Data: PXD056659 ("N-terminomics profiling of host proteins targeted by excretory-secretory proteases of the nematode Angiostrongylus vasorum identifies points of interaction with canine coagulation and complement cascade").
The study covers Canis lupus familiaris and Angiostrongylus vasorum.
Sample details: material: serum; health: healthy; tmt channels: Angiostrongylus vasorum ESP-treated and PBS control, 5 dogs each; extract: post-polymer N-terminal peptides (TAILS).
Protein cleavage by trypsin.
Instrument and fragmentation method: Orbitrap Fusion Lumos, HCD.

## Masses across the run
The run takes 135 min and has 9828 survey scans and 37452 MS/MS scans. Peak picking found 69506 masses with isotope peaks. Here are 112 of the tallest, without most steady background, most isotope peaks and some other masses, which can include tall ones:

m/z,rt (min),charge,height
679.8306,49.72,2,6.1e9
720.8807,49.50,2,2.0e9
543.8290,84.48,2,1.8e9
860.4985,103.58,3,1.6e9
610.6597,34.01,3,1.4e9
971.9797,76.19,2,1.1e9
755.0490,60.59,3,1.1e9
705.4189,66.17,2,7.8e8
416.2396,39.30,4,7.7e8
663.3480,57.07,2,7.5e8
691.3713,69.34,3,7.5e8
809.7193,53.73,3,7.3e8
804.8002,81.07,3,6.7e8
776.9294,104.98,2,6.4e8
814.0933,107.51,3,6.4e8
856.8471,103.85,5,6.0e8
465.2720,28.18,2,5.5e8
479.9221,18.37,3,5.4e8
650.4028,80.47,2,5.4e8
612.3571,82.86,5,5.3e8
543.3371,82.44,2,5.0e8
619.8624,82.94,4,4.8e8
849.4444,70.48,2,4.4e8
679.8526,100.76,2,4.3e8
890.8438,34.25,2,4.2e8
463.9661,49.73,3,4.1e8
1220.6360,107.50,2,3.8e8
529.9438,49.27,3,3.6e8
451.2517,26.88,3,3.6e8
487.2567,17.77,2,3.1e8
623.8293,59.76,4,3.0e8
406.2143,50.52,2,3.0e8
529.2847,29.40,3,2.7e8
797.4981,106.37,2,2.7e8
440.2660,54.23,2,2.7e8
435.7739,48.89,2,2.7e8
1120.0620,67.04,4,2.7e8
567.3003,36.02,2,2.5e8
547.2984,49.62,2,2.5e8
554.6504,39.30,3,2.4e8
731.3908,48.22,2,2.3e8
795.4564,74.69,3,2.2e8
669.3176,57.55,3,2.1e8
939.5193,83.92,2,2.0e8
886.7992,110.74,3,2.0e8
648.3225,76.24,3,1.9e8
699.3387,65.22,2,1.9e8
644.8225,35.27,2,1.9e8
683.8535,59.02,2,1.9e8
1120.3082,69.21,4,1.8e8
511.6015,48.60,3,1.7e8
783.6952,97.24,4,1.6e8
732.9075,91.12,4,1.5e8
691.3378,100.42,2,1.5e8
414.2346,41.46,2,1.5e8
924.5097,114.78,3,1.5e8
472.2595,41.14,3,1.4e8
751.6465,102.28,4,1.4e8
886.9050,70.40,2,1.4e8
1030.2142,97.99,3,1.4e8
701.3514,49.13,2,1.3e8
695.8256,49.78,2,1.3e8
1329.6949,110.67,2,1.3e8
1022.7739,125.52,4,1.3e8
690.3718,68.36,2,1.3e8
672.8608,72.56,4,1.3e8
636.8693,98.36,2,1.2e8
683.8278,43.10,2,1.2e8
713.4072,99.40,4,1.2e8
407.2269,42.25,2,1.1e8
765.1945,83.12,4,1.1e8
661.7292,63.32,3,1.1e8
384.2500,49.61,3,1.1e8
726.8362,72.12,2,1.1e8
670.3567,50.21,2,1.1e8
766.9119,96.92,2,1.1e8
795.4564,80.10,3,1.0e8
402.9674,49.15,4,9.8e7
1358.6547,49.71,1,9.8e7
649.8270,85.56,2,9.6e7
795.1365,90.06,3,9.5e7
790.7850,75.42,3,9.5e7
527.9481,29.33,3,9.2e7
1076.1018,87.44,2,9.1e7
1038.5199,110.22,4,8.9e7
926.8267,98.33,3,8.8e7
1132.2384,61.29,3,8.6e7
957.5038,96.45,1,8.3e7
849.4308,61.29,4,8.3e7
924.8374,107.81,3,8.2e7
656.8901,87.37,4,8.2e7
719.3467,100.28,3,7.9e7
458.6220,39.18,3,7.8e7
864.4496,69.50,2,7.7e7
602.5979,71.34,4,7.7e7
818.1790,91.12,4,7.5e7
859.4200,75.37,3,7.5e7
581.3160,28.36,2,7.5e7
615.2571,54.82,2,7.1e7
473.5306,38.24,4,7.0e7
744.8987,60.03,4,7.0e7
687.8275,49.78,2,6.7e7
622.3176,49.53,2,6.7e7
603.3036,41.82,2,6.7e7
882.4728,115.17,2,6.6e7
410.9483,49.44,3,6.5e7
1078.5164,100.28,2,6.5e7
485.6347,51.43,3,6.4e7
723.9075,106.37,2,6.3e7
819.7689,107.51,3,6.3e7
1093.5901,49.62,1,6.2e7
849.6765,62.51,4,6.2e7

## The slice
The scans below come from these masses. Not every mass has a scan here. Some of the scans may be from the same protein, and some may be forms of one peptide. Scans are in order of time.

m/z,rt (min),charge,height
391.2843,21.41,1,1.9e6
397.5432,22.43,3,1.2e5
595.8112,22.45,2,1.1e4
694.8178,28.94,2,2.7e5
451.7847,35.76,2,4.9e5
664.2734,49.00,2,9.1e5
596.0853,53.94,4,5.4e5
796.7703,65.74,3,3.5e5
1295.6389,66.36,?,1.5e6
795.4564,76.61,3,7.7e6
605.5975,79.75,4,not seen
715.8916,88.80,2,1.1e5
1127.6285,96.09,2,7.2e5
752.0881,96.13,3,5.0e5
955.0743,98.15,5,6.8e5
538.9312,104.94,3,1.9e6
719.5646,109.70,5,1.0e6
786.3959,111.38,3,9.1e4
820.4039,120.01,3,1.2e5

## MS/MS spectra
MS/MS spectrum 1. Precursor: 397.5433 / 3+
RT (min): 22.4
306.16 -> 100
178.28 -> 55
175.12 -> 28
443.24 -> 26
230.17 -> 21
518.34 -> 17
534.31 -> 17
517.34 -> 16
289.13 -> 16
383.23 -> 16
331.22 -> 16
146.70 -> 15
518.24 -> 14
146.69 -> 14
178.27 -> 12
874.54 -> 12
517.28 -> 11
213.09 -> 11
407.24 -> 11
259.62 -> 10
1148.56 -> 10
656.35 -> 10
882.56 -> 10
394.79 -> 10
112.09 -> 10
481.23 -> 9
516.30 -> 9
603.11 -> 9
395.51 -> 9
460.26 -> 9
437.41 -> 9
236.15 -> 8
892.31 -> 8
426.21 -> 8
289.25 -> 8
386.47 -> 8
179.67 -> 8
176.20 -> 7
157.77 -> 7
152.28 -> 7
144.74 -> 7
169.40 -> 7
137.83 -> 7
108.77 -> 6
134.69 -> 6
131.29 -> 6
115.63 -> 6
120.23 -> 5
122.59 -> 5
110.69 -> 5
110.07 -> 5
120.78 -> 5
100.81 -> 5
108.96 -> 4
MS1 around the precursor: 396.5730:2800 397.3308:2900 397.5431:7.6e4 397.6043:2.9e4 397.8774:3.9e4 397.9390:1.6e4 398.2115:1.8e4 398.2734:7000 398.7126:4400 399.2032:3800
Labelled peaks:
  112.09 Imm-R-NH3
  175.12 y1
  230.17 cleaved tag
  259.62 y4^2+
  289.13 y2-NH3
  306.16 y2
  331.22 b1
  426.21 int GRPD
  443.24 b6^2+
  460.26 b2
  517.28 b3
  518.24 y4
  656.35 b4-NH3
Candidates:
1. [+229.1629]-TEGRPDMR: 99%

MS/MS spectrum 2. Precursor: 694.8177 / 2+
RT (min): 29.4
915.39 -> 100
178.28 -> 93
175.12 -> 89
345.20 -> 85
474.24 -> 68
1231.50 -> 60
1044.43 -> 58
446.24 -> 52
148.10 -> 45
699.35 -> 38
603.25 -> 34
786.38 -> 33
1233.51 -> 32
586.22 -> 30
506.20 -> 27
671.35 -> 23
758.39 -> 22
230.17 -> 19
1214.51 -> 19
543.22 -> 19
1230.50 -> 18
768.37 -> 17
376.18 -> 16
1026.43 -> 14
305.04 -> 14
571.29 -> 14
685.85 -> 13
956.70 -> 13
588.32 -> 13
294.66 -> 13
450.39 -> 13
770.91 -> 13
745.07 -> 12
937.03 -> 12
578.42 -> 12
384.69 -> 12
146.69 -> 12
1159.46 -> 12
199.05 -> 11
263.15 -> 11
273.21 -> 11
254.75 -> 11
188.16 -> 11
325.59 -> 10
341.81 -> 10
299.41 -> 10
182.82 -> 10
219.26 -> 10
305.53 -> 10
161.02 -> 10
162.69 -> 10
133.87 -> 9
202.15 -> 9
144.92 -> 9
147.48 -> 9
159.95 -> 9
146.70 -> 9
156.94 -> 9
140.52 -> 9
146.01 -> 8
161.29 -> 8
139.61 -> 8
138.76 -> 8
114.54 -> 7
Labelled peaks: no assignments
Candidates: unidentified

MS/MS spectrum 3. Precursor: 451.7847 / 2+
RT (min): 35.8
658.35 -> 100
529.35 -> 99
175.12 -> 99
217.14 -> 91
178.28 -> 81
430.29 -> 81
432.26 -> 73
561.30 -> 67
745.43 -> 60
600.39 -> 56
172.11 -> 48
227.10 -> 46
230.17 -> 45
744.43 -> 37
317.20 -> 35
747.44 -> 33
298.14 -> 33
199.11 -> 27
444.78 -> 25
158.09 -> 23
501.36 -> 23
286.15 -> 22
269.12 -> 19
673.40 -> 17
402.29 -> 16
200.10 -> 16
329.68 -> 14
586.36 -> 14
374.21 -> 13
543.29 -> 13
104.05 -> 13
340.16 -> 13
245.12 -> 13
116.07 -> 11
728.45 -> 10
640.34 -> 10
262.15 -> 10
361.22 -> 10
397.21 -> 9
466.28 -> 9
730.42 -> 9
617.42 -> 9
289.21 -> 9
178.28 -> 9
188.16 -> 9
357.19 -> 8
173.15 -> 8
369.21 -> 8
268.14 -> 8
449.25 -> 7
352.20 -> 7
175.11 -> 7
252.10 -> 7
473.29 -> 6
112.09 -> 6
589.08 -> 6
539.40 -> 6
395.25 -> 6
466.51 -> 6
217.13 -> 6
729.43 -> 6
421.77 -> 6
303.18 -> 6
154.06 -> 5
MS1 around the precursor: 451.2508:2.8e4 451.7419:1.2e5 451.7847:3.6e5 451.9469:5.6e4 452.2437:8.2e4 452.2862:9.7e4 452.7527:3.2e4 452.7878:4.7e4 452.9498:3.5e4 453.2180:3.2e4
Labelled peaks:
  112.09 Imm-R-NH3
  158.09 y1-NH3
  175.12 y1
  230.17 cleaved tag
  286.15 y3-NH3
  289.21 a1
  303.18 y3
  317.20 b1
  402.29 a2
  430.29 b2
  473.29 y5
  586.36 y6
  600.39 b4
  728.45 b6
Candidates:
1. [+229.1629]-SLLGAGR: 80%

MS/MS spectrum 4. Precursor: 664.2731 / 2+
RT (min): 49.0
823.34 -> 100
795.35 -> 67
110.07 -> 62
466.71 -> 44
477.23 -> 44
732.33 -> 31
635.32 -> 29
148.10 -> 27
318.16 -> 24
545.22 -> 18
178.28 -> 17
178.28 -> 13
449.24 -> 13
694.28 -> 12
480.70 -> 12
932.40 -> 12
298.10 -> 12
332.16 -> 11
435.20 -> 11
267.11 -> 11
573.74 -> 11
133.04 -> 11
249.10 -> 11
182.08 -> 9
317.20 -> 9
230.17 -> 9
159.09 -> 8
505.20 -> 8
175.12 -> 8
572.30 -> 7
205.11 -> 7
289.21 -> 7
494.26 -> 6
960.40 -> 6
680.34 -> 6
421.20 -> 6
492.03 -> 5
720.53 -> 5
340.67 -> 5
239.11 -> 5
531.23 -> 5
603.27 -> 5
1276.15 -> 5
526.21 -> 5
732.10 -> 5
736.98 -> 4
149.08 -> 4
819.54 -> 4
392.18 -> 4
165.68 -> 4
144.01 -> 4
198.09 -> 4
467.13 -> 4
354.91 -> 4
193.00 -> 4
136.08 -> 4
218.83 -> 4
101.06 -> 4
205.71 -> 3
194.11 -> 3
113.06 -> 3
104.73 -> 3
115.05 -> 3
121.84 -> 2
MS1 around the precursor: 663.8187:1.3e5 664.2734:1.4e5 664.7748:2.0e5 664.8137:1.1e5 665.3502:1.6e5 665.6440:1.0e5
Labelled peaks:
  110.07 Imm-H
  133.04 Imm-C(cam)
  136.08 Imm-Y
  159.09 Imm-W
  182.08 y1
  230.17 cleaved tag
  239.11 int HE-CO
  249.10 int HE-H2O
  267.11 int HE
  289.21 a1
  298.10 int C[+57.0215]H
  317.20 b1
  449.24 a2
  477.23 b2
  480.70 b5^2+
  505.20 y4
  545.22 b6^2+
  573.74 b7^2+
  635.32 a3
  795.35 a4
  823.34 b4
  932.40 a5
  960.40 b5
Candidates:
1. [+229.1629]-SC[+57.0215]WC[+57.0215]HEGY: 95%

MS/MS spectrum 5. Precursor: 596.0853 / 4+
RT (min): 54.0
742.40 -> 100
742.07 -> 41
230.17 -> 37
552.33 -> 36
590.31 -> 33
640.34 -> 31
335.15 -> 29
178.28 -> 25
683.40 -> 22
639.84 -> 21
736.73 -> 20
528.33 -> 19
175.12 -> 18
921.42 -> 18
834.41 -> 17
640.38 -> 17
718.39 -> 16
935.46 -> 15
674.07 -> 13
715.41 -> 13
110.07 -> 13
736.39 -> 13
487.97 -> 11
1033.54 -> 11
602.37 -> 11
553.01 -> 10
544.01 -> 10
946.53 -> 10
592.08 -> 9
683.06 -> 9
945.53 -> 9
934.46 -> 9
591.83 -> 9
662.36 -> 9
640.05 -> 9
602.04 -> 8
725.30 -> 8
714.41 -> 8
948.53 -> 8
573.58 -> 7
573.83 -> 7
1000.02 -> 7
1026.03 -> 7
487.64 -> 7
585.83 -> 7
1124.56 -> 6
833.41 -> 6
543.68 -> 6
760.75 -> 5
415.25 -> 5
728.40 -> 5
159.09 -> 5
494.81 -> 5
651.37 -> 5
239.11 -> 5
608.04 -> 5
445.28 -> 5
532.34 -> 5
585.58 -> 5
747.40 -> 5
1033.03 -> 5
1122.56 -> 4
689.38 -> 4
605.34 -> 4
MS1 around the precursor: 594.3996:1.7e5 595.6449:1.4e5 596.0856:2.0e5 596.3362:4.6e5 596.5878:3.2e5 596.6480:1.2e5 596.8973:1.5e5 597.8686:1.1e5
Labelled peaks:
  175.12 y1
  230.17 cleaved tag
  335.15 y2
  445.28 b4^2+
  487.64 b7^3+
  487.97 b7^3+ iso1
  494.81 b5^2+
  552.33 b6^2+
  553.01 b9^3+
  591.83 prec-NH3^4+
  592.08 prec-NH3^4+ iso1
  602.04 b10^3+
  602.37 b10^3+ iso1
  639.84 y8^2+
  640.05 b11^3+
  640.34 y8^2+ iso1
  640.38 b11^3+ iso1
  683.06 b12^3+
  683.40 b12^3+ iso1
  725.30 y5
  921.42 y7
Candidates:
1. [+229.1629]-SNTK[+229.1629]VDK[+229.1629]PVFNEC[+57.0215]R: 99%

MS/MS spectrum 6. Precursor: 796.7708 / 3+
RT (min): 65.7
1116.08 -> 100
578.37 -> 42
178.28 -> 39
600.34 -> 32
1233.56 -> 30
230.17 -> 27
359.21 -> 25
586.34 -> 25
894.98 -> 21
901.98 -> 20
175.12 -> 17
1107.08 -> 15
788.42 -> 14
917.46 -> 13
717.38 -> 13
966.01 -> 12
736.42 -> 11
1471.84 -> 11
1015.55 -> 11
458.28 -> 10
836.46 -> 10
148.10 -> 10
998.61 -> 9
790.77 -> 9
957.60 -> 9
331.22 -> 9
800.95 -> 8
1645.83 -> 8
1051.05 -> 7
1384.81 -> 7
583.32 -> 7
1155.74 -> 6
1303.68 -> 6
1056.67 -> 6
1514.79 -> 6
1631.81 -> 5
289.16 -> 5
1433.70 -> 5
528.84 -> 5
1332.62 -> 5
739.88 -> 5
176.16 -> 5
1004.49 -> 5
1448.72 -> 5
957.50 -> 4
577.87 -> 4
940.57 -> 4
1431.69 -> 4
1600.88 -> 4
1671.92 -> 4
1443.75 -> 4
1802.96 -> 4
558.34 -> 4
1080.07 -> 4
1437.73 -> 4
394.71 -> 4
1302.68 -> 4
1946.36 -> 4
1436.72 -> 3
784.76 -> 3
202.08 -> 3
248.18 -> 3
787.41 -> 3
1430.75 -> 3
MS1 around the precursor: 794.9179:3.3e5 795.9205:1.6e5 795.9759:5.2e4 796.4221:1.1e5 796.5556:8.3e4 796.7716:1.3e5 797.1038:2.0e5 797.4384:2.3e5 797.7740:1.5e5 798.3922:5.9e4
Labelled peaks:
  175.12 y1
  202.08 int SGG
  230.17 cleaved tag
  331.22 a1
  359.21 b1
  458.28 b2
  558.34 a3
  578.37 y9^2+
  586.34 b3
  717.38 b4
  736.42 y13^2+
  788.42 b5
  790.77 prec-H2O^3+
  800.95 y14^2+
  836.46 y15^2+
  901.98 b13^2+
  917.46 b6
  957.50 y17-NH3^2+
  966.01 y17^2+
  1004.49 b7
  1015.55 y18^2+
  1051.05 b17^2+
  1155.74 y9
  1233.56 b10
  1384.81 y12
  1471.84 y13
  1600.88 y14
  1671.92 y15
  1802.96 b13
Candidates:
1. [+229.1629]-EVQMAESGGDLVK[+229.1629]PGGSLR: 55%
2. [+229.1629]-EVQMAESGGDVLK[+229.1629]PGGSLR: 15%
These differ by one swap of neighbours.

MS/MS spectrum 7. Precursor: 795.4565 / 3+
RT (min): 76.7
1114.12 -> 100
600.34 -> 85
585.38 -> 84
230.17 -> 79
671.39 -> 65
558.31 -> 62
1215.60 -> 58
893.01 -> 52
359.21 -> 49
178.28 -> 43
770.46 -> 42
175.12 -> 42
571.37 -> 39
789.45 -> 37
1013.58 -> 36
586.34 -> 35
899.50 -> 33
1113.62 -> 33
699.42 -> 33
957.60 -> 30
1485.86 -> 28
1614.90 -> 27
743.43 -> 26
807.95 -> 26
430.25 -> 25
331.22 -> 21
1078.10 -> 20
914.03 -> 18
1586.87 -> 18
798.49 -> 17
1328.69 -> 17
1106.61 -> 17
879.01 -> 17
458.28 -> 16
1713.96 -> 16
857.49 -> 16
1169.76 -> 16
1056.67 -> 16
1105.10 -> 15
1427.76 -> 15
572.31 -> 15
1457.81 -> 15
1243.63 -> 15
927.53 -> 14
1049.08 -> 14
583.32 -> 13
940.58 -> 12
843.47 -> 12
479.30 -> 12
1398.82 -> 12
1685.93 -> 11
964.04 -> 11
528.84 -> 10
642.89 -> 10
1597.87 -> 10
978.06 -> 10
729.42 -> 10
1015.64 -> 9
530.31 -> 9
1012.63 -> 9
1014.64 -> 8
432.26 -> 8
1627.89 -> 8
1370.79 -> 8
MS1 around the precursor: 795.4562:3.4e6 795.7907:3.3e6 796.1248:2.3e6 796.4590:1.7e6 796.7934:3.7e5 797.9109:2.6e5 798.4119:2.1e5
Labelled peaks:
  175.12 y1
  230.17 cleaved tag
  331.22 a1
  359.21 b1
  432.26 y4
  458.28 b2
  479.30 y7^2+
  528.84 y8^2+
  583.32 y6-NH3
  585.38 y9^2+
  586.34 b3
  600.34 y6
  642.89 y10^2+
  699.42 b4
  743.43 y13^2+
  770.46 b5
  789.45 prec-H2O^3+
  807.95 y14^2+
  843.47 y15^2+
  893.01 b13^2+
  899.50 b6
  940.58 y7-NH3
  957.60 y7
  964.04 y17^2+
  1013.58 y18^2+
  1049.08 b17^2+
  1056.67 y8
  1169.76 y9
  1215.60 b10
  1328.69 b11
  1398.82 y12
  1427.76 b12
  1485.86 y13
  1597.87 y14-NH3
  1614.90 y14
  1685.93 y15
Candidates:
1. [+229.1629]-EVQLAESGGDLVK[+229.1629]PAGSLR: 75%

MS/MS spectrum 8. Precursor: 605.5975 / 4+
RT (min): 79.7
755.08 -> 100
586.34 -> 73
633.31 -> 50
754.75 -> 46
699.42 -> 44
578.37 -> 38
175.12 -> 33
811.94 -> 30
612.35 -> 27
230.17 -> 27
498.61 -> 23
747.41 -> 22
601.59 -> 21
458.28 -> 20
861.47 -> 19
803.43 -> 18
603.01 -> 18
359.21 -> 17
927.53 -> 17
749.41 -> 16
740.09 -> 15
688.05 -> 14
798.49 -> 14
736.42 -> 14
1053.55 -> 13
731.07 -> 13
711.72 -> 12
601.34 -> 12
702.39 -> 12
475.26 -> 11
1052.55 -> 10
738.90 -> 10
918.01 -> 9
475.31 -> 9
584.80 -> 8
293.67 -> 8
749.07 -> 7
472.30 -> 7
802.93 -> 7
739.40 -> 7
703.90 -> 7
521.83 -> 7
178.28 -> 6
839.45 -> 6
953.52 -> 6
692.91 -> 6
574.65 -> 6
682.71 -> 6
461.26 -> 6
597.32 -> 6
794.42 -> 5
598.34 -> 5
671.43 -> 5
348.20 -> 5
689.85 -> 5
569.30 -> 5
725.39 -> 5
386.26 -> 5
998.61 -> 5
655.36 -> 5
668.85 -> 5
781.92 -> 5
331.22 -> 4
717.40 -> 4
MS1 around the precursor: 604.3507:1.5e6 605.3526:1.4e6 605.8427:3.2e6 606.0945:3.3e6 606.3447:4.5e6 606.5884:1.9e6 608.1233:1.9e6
Labelled peaks:
  175.12 y1
  230.17 cleaved tag
  331.22 a1
  359.21 b1
  472.30 b4^2+
  521.83 b5^2+
  569.30 b3-NH3
  578.37 b6^2+
  586.34 b3
  601.34 prec-NH3^4+
  601.59 prec-NH3^4+ iso1
  671.43 b8^2+
  749.07 b13^3+
  749.41 b13^3+ iso1
Candidates:
1. [+229.1629]-ENLK[+229.1629]VLSVK[+229.1629]FDDM[+15.9949]R and a sodium ion in place of a proton (+21.982 Da), position not fixed by the fragments: 90%

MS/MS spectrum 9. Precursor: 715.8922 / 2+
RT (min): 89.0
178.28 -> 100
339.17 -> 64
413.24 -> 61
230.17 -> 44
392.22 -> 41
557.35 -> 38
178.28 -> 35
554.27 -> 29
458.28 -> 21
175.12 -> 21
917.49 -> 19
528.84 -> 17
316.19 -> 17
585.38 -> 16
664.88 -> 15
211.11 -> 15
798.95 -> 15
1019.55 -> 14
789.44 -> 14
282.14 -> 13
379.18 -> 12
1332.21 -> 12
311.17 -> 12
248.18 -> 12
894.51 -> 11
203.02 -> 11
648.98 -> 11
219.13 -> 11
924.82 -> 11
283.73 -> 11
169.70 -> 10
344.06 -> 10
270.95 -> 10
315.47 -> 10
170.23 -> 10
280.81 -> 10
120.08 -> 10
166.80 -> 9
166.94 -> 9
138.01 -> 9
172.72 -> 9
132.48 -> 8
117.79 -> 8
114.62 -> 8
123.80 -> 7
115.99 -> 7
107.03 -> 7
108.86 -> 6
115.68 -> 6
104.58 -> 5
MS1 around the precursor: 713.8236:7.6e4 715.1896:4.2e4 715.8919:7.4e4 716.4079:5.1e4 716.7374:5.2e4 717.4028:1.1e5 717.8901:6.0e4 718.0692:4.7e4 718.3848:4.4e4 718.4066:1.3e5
Labelled peaks:
  219.13 y2
  230.17 cleaved tag
  282.14 int PPS
  316.19 y3
  413.24 y4
  458.28 b2
  557.35 b3
  789.44 b5
  917.49 b6
Candidates:
1. [+229.1629]-DIVMTQTPPSL: 99%

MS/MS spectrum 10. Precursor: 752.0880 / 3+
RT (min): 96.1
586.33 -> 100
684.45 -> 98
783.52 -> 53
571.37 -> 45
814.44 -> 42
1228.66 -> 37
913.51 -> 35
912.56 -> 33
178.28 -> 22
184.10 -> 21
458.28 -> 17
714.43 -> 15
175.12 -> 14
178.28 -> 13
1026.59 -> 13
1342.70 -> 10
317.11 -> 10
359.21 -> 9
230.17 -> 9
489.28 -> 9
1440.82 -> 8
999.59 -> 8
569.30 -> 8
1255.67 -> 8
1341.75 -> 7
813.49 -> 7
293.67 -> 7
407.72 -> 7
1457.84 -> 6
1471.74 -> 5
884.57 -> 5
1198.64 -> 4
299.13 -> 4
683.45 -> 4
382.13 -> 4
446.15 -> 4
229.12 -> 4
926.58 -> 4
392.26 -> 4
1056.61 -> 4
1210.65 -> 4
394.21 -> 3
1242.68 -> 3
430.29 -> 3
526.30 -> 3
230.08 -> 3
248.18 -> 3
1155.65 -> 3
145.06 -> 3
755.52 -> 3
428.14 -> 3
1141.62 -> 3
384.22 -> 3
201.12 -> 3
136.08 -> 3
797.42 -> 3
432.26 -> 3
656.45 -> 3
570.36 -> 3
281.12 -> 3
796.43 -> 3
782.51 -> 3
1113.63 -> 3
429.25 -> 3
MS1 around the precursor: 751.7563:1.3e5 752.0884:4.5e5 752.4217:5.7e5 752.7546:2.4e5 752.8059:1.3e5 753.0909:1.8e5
Labelled peaks:
  175.12 y1
  230.17 cleaved tag
  359.21 b1
  407.72 b4^2+
  569.30 b3-NH3
  586.33 b3
  796.43 b4-H2O
  797.42 b4-NH3
  814.44 b4
  913.51 b5
  1026.59 b6
  1113.63 b7
Candidates:
1. [+229.1629]-ENLK[+100.0160]VLSVK[+229.1629]FDDMR isolated at M+2: 90%

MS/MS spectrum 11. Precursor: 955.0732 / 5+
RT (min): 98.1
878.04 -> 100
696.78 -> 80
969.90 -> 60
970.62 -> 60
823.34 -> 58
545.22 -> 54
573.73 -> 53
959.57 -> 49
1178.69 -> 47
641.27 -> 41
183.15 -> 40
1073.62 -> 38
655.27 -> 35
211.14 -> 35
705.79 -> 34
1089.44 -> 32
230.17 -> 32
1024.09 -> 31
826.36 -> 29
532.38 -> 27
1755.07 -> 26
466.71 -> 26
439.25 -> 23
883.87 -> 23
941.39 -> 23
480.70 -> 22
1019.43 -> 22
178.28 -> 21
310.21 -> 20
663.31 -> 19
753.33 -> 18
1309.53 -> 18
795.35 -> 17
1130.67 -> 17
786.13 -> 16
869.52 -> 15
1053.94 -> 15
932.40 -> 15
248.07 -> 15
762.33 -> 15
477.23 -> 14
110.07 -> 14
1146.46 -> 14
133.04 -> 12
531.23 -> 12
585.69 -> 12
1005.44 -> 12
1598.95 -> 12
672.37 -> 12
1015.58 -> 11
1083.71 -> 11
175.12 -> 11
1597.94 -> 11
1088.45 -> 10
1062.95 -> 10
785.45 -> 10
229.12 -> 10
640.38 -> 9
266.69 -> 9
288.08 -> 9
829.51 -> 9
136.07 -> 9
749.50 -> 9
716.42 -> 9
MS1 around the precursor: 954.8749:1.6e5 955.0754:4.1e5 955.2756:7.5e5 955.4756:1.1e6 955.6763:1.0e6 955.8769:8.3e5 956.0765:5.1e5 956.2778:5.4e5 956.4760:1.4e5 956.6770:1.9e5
Relative to scan 4, the neutral mass is about 3443.80 Da heavier. Recurring here: scan 4's b2, b4, b5^2+, b6^2+ and b7^2+.
Labelled peaks:
  110.07 Imm-H
  133.04 Imm-C(cam)
  136.07 Imm-Y
  175.12 y1
  183.15 int PI-CO
  211.14 int PI
  229.12 int VE
  230.17 cleaved tag
  248.07 int SC[+57.0215]
  266.69 y2^2+
  288.08 int DDG
  310.21 int PIV
  439.25 int PIVE
  477.23 b2
  480.70 b5^2+
  532.38 y2
  545.22 b6^2+
  573.73 b7^2+
  585.69 y11^3+
  655.27 b8^2+
  663.31 b3
  672.37 int PC[+57.0215]GK[+229.1629]
  696.78 b9-H2O^2+
  705.79 b9^2+
  749.50 y9^2+
  753.33 b10-H2O^2+
  762.33 b10^2+
  785.45 int PC[+57.0215]GK[+229.1629]I
  786.13 y16^3+
  795.35 a4
  823.34 b4
  826.36 b11^2+
  829.51 y10^2+
  869.52 y11-NH3^2+
  878.04 y11^2+
  883.87 b12^2+
  941.39 b13^2+
  959.57 y12^2+
  969.90 b14^2+
  970.62 y6
  1015.58 y13-NH3^2+
  1019.43 b15^2+
  1024.09 y13^2+
  1053.94 b16-H2O^2+
  1062.95 b16^2+
  1073.62 y14^2+
  1083.71 y7
  1089.44 b6
  1146.46 b7
  1178.69 y16^2+
  1309.53 b8
  1755.07 y11
Candidates:
1. [+229.1629]-SC[+57.0215]WC[+57.0215]HEGYTLQDDGVSC[+57.0215]MPIVEYPC[+57.0215]GK[+229.1629]IPVLEK[+229.1629]R: 99%

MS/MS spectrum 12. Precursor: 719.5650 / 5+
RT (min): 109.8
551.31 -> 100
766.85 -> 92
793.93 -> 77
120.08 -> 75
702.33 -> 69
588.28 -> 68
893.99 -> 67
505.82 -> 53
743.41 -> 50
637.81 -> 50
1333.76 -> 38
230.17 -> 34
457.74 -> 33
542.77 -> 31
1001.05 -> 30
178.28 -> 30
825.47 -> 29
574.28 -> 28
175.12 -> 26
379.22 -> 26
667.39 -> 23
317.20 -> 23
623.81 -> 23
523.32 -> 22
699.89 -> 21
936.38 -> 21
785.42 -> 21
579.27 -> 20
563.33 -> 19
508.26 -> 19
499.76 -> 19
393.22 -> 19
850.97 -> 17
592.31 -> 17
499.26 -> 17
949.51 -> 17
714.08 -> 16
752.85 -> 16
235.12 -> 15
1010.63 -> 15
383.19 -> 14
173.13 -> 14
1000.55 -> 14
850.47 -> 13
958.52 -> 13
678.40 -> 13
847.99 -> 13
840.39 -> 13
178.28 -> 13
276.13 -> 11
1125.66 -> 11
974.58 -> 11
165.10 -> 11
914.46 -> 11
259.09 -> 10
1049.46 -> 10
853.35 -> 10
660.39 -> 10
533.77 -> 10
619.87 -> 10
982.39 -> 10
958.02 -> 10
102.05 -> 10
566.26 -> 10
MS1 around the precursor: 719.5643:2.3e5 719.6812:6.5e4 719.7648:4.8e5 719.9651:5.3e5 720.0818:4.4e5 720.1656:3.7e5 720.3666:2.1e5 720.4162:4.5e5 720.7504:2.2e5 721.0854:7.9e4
Labelled peaks:
  102.05 Imm-E
  120.08 Imm-F
  175.12 y1
  230.17 cleaved tag
  235.12 int PH
  259.09 int EE
  276.13 int FQ
  317.20 b1
  393.22 b5^2+
  457.74 b6^2+
  499.26 b7-H2O^2+
  499.76 b7-H2O^2+ iso1
  505.82 y6^2+
  508.26 b7^2+
  523.32 a3
  551.31 b3
  563.33 y7^2+
  579.27 b8-H2O^2+
  588.28 b8^2+
  619.87 y8^2+
  637.81 b9^2+
  699.89 y9^2+
  702.33 b10^2+
  743.41 y10^2+
  766.85 b11^2+
  785.42 b5
  793.93 y11^2+
  840.39 b12^2+
  850.47 y12^2+
  850.97 y12^2+ iso1
  893.99 y13^2+
  914.46 b6
  949.51 y14-NH3^2+
  958.02 y14^2+
  958.52 y14^2+ iso1
  1010.63 y6
  1125.66 y7
Candidates:
1. [+229.1629]-SPHPHETC[+57.0215]VEEFQSLTSC[+57.0215]LDFK[+229.1629]AFLR: 99%

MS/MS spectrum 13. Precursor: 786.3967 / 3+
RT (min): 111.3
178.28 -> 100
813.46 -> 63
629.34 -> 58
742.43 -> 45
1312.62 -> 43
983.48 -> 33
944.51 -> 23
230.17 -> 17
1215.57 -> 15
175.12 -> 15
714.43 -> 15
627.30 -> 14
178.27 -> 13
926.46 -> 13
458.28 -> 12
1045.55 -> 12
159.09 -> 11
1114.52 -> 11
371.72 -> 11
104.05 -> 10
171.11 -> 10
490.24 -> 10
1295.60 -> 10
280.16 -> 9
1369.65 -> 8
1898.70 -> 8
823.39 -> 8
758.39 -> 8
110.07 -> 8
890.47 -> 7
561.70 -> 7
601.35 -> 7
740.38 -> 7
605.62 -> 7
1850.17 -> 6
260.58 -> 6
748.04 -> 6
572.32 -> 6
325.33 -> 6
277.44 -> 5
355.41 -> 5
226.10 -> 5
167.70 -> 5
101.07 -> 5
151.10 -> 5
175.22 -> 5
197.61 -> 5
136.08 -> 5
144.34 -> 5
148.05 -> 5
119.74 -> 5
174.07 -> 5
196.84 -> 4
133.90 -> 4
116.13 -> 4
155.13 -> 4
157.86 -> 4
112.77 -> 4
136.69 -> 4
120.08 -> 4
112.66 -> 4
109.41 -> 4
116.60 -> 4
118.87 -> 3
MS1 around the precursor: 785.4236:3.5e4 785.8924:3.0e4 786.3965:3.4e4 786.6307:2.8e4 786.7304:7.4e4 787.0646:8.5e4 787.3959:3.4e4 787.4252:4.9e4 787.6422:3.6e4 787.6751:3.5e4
Labelled peaks:
  104.05 Imm-M
  110.07 Imm-H
  159.09 Imm-W
  171.11 int GL
  175.12 y1
  230.17 cleaved tag
  458.28 b2
  490.24 y3
  572.32 b3
  601.35 a4
  627.30 y4
  629.34 b4
  714.43 a5
  740.38 y5
  742.43 b5
  813.46 b6
  926.46 y6
  944.51 b7
  983.48 y7
  1045.55 b8
  1114.52 y8
  1215.57 y9
  1295.60 y10-NH3
  1312.62 y10
Candidates:
1. [+229.1629]-LDNGLAMTPTMGWLHWER: 99%

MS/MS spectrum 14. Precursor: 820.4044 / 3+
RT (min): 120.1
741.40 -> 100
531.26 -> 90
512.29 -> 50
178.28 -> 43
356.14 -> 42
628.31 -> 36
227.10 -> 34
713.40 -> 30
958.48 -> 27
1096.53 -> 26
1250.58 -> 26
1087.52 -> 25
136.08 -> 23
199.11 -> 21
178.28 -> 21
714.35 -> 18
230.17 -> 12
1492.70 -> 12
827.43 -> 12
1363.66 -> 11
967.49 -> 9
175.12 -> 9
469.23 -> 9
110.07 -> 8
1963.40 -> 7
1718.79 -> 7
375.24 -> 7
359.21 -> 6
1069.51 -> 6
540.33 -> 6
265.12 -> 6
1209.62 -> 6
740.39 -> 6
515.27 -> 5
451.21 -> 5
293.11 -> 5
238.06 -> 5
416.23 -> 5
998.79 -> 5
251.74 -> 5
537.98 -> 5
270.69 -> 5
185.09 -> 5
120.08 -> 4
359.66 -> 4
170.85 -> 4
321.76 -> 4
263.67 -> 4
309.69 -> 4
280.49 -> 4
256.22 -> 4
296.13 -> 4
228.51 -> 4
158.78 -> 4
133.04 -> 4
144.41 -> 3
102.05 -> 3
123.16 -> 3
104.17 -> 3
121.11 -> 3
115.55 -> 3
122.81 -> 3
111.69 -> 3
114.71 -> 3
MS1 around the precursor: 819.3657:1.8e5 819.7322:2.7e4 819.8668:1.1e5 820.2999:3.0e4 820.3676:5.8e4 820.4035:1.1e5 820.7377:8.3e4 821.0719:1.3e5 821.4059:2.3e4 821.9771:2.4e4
Labelled peaks:
  102.05 Imm-E
  110.07 Imm-H
  136.08 Imm-Y
  175.12 y1
  199.11 int PE-CO
  227.10 int PE
  230.17 cleaved tag
  265.12 int YE-CO
  293.11 int YE
  356.14 int PEE
  359.21 b1
  375.24 y3
  416.23 b2
  469.23 int IPEE
  512.29 y4
  531.26 b3
  628.31 b4
  713.40 a5
  714.35 y6
  741.40 b5
  827.43 y7
  958.48 y8
  967.49 b7
  1069.51 y9-H2O
  1087.52 y9
  1096.53 b8
  1209.62 b9
  1250.58 y10
  1363.66 y11
  1492.70 y12
  1718.79 y14
Candidates:
1. [+229.1629]-EGDPIPEELYEMLSDHSIR: 99%

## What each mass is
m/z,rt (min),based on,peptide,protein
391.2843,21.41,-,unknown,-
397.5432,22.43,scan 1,[+229.1629]-TEGRPDMR,APOM
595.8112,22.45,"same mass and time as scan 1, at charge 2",[+229.1629]-TEGRPDMR,APOM
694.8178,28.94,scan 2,unknown,-
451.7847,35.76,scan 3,[+229.1629]-SLLGAGR (uncertain),"BRWD1, if the peptide is right"
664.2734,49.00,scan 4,[+229.1629]-SC[+57.0215]WC[+57.0215]HEGY,Coagulation factor VII (A0A8I3S489)
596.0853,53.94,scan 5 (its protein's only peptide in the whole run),[+229.1629]-SNTK[+229.1629]VDK[+229.1629]PVFNEC[+57.0215]R,Ig-like domain-containing protein (A0A8I3RZS1) (rests on one peptide)
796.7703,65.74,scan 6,[+229.1629]-EVQMAESGGDLVK[+229.1629]PGGSLR (uncertain),-
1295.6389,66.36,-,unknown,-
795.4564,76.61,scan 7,[+229.1629]-EVQLAESGGDLVK[+229.1629]PAGSLR (uncertain),-
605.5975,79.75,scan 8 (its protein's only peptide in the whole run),[+229.1629]-ENLK[+229.1629]VLSVK[+229.1629]FDDM[+15.9949]R with a sodium ion in place of a proton (+21.982 Da) (unlocalised),LRRC8C (rests on one peptide)
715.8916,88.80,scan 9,[+229.1629]-DIVMTQTPPSL,Ig-like domain-containing protein (A0A8C0MNX0)
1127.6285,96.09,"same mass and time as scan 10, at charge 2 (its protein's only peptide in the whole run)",[+229.1629]-ENLK[+100.0160]VLSVK[+229.1629]FDDMR isolated at M+2,LRRC8C (rests on one peptide)
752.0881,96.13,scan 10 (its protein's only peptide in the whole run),[+229.1629]-ENLK[+100.0160]VLSVK[+229.1629]FDDMR isolated at M+2,LRRC8C (rests on one peptide)
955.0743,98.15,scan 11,[+229.1629]-SC[+57.0215]WC[+57.0215]HEGYTLQDDGVSC[+57.0215]MPIVEYPC[+57.0215]GK[+229.1629]IPVLEK[+229.1629]R,Coagulation factor VII (A0A8I3S489)
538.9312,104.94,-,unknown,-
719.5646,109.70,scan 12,[+229.1629]-SPHPHETC[+57.0215]VEEFQSLTSC[+57.0215]LDFK[+229.1629]AFLR,APOM
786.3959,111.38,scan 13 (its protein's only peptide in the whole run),[+229.1629]-LDNGLAMTPTMGWLHWER,GLA (rests on one peptide)
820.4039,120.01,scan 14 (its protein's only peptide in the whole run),[+229.1629]-EGDPIPEELYEMLSDHSIR,PDGFB (rests on one peptide)

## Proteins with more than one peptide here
- Scans 1 and 12: 2 peptides of Apolipoprotein M (APOM, A0A8C0MAQ8, Canis lupus). These scans cover residues 113-120 and 150-175 of its 188 residues.
- Scans 4 and 11: 2 peptides of Coagulation factor VII (F7, A0A8I3S489, Canis lupus). These scans cover residues 155-188 of its 450 residues.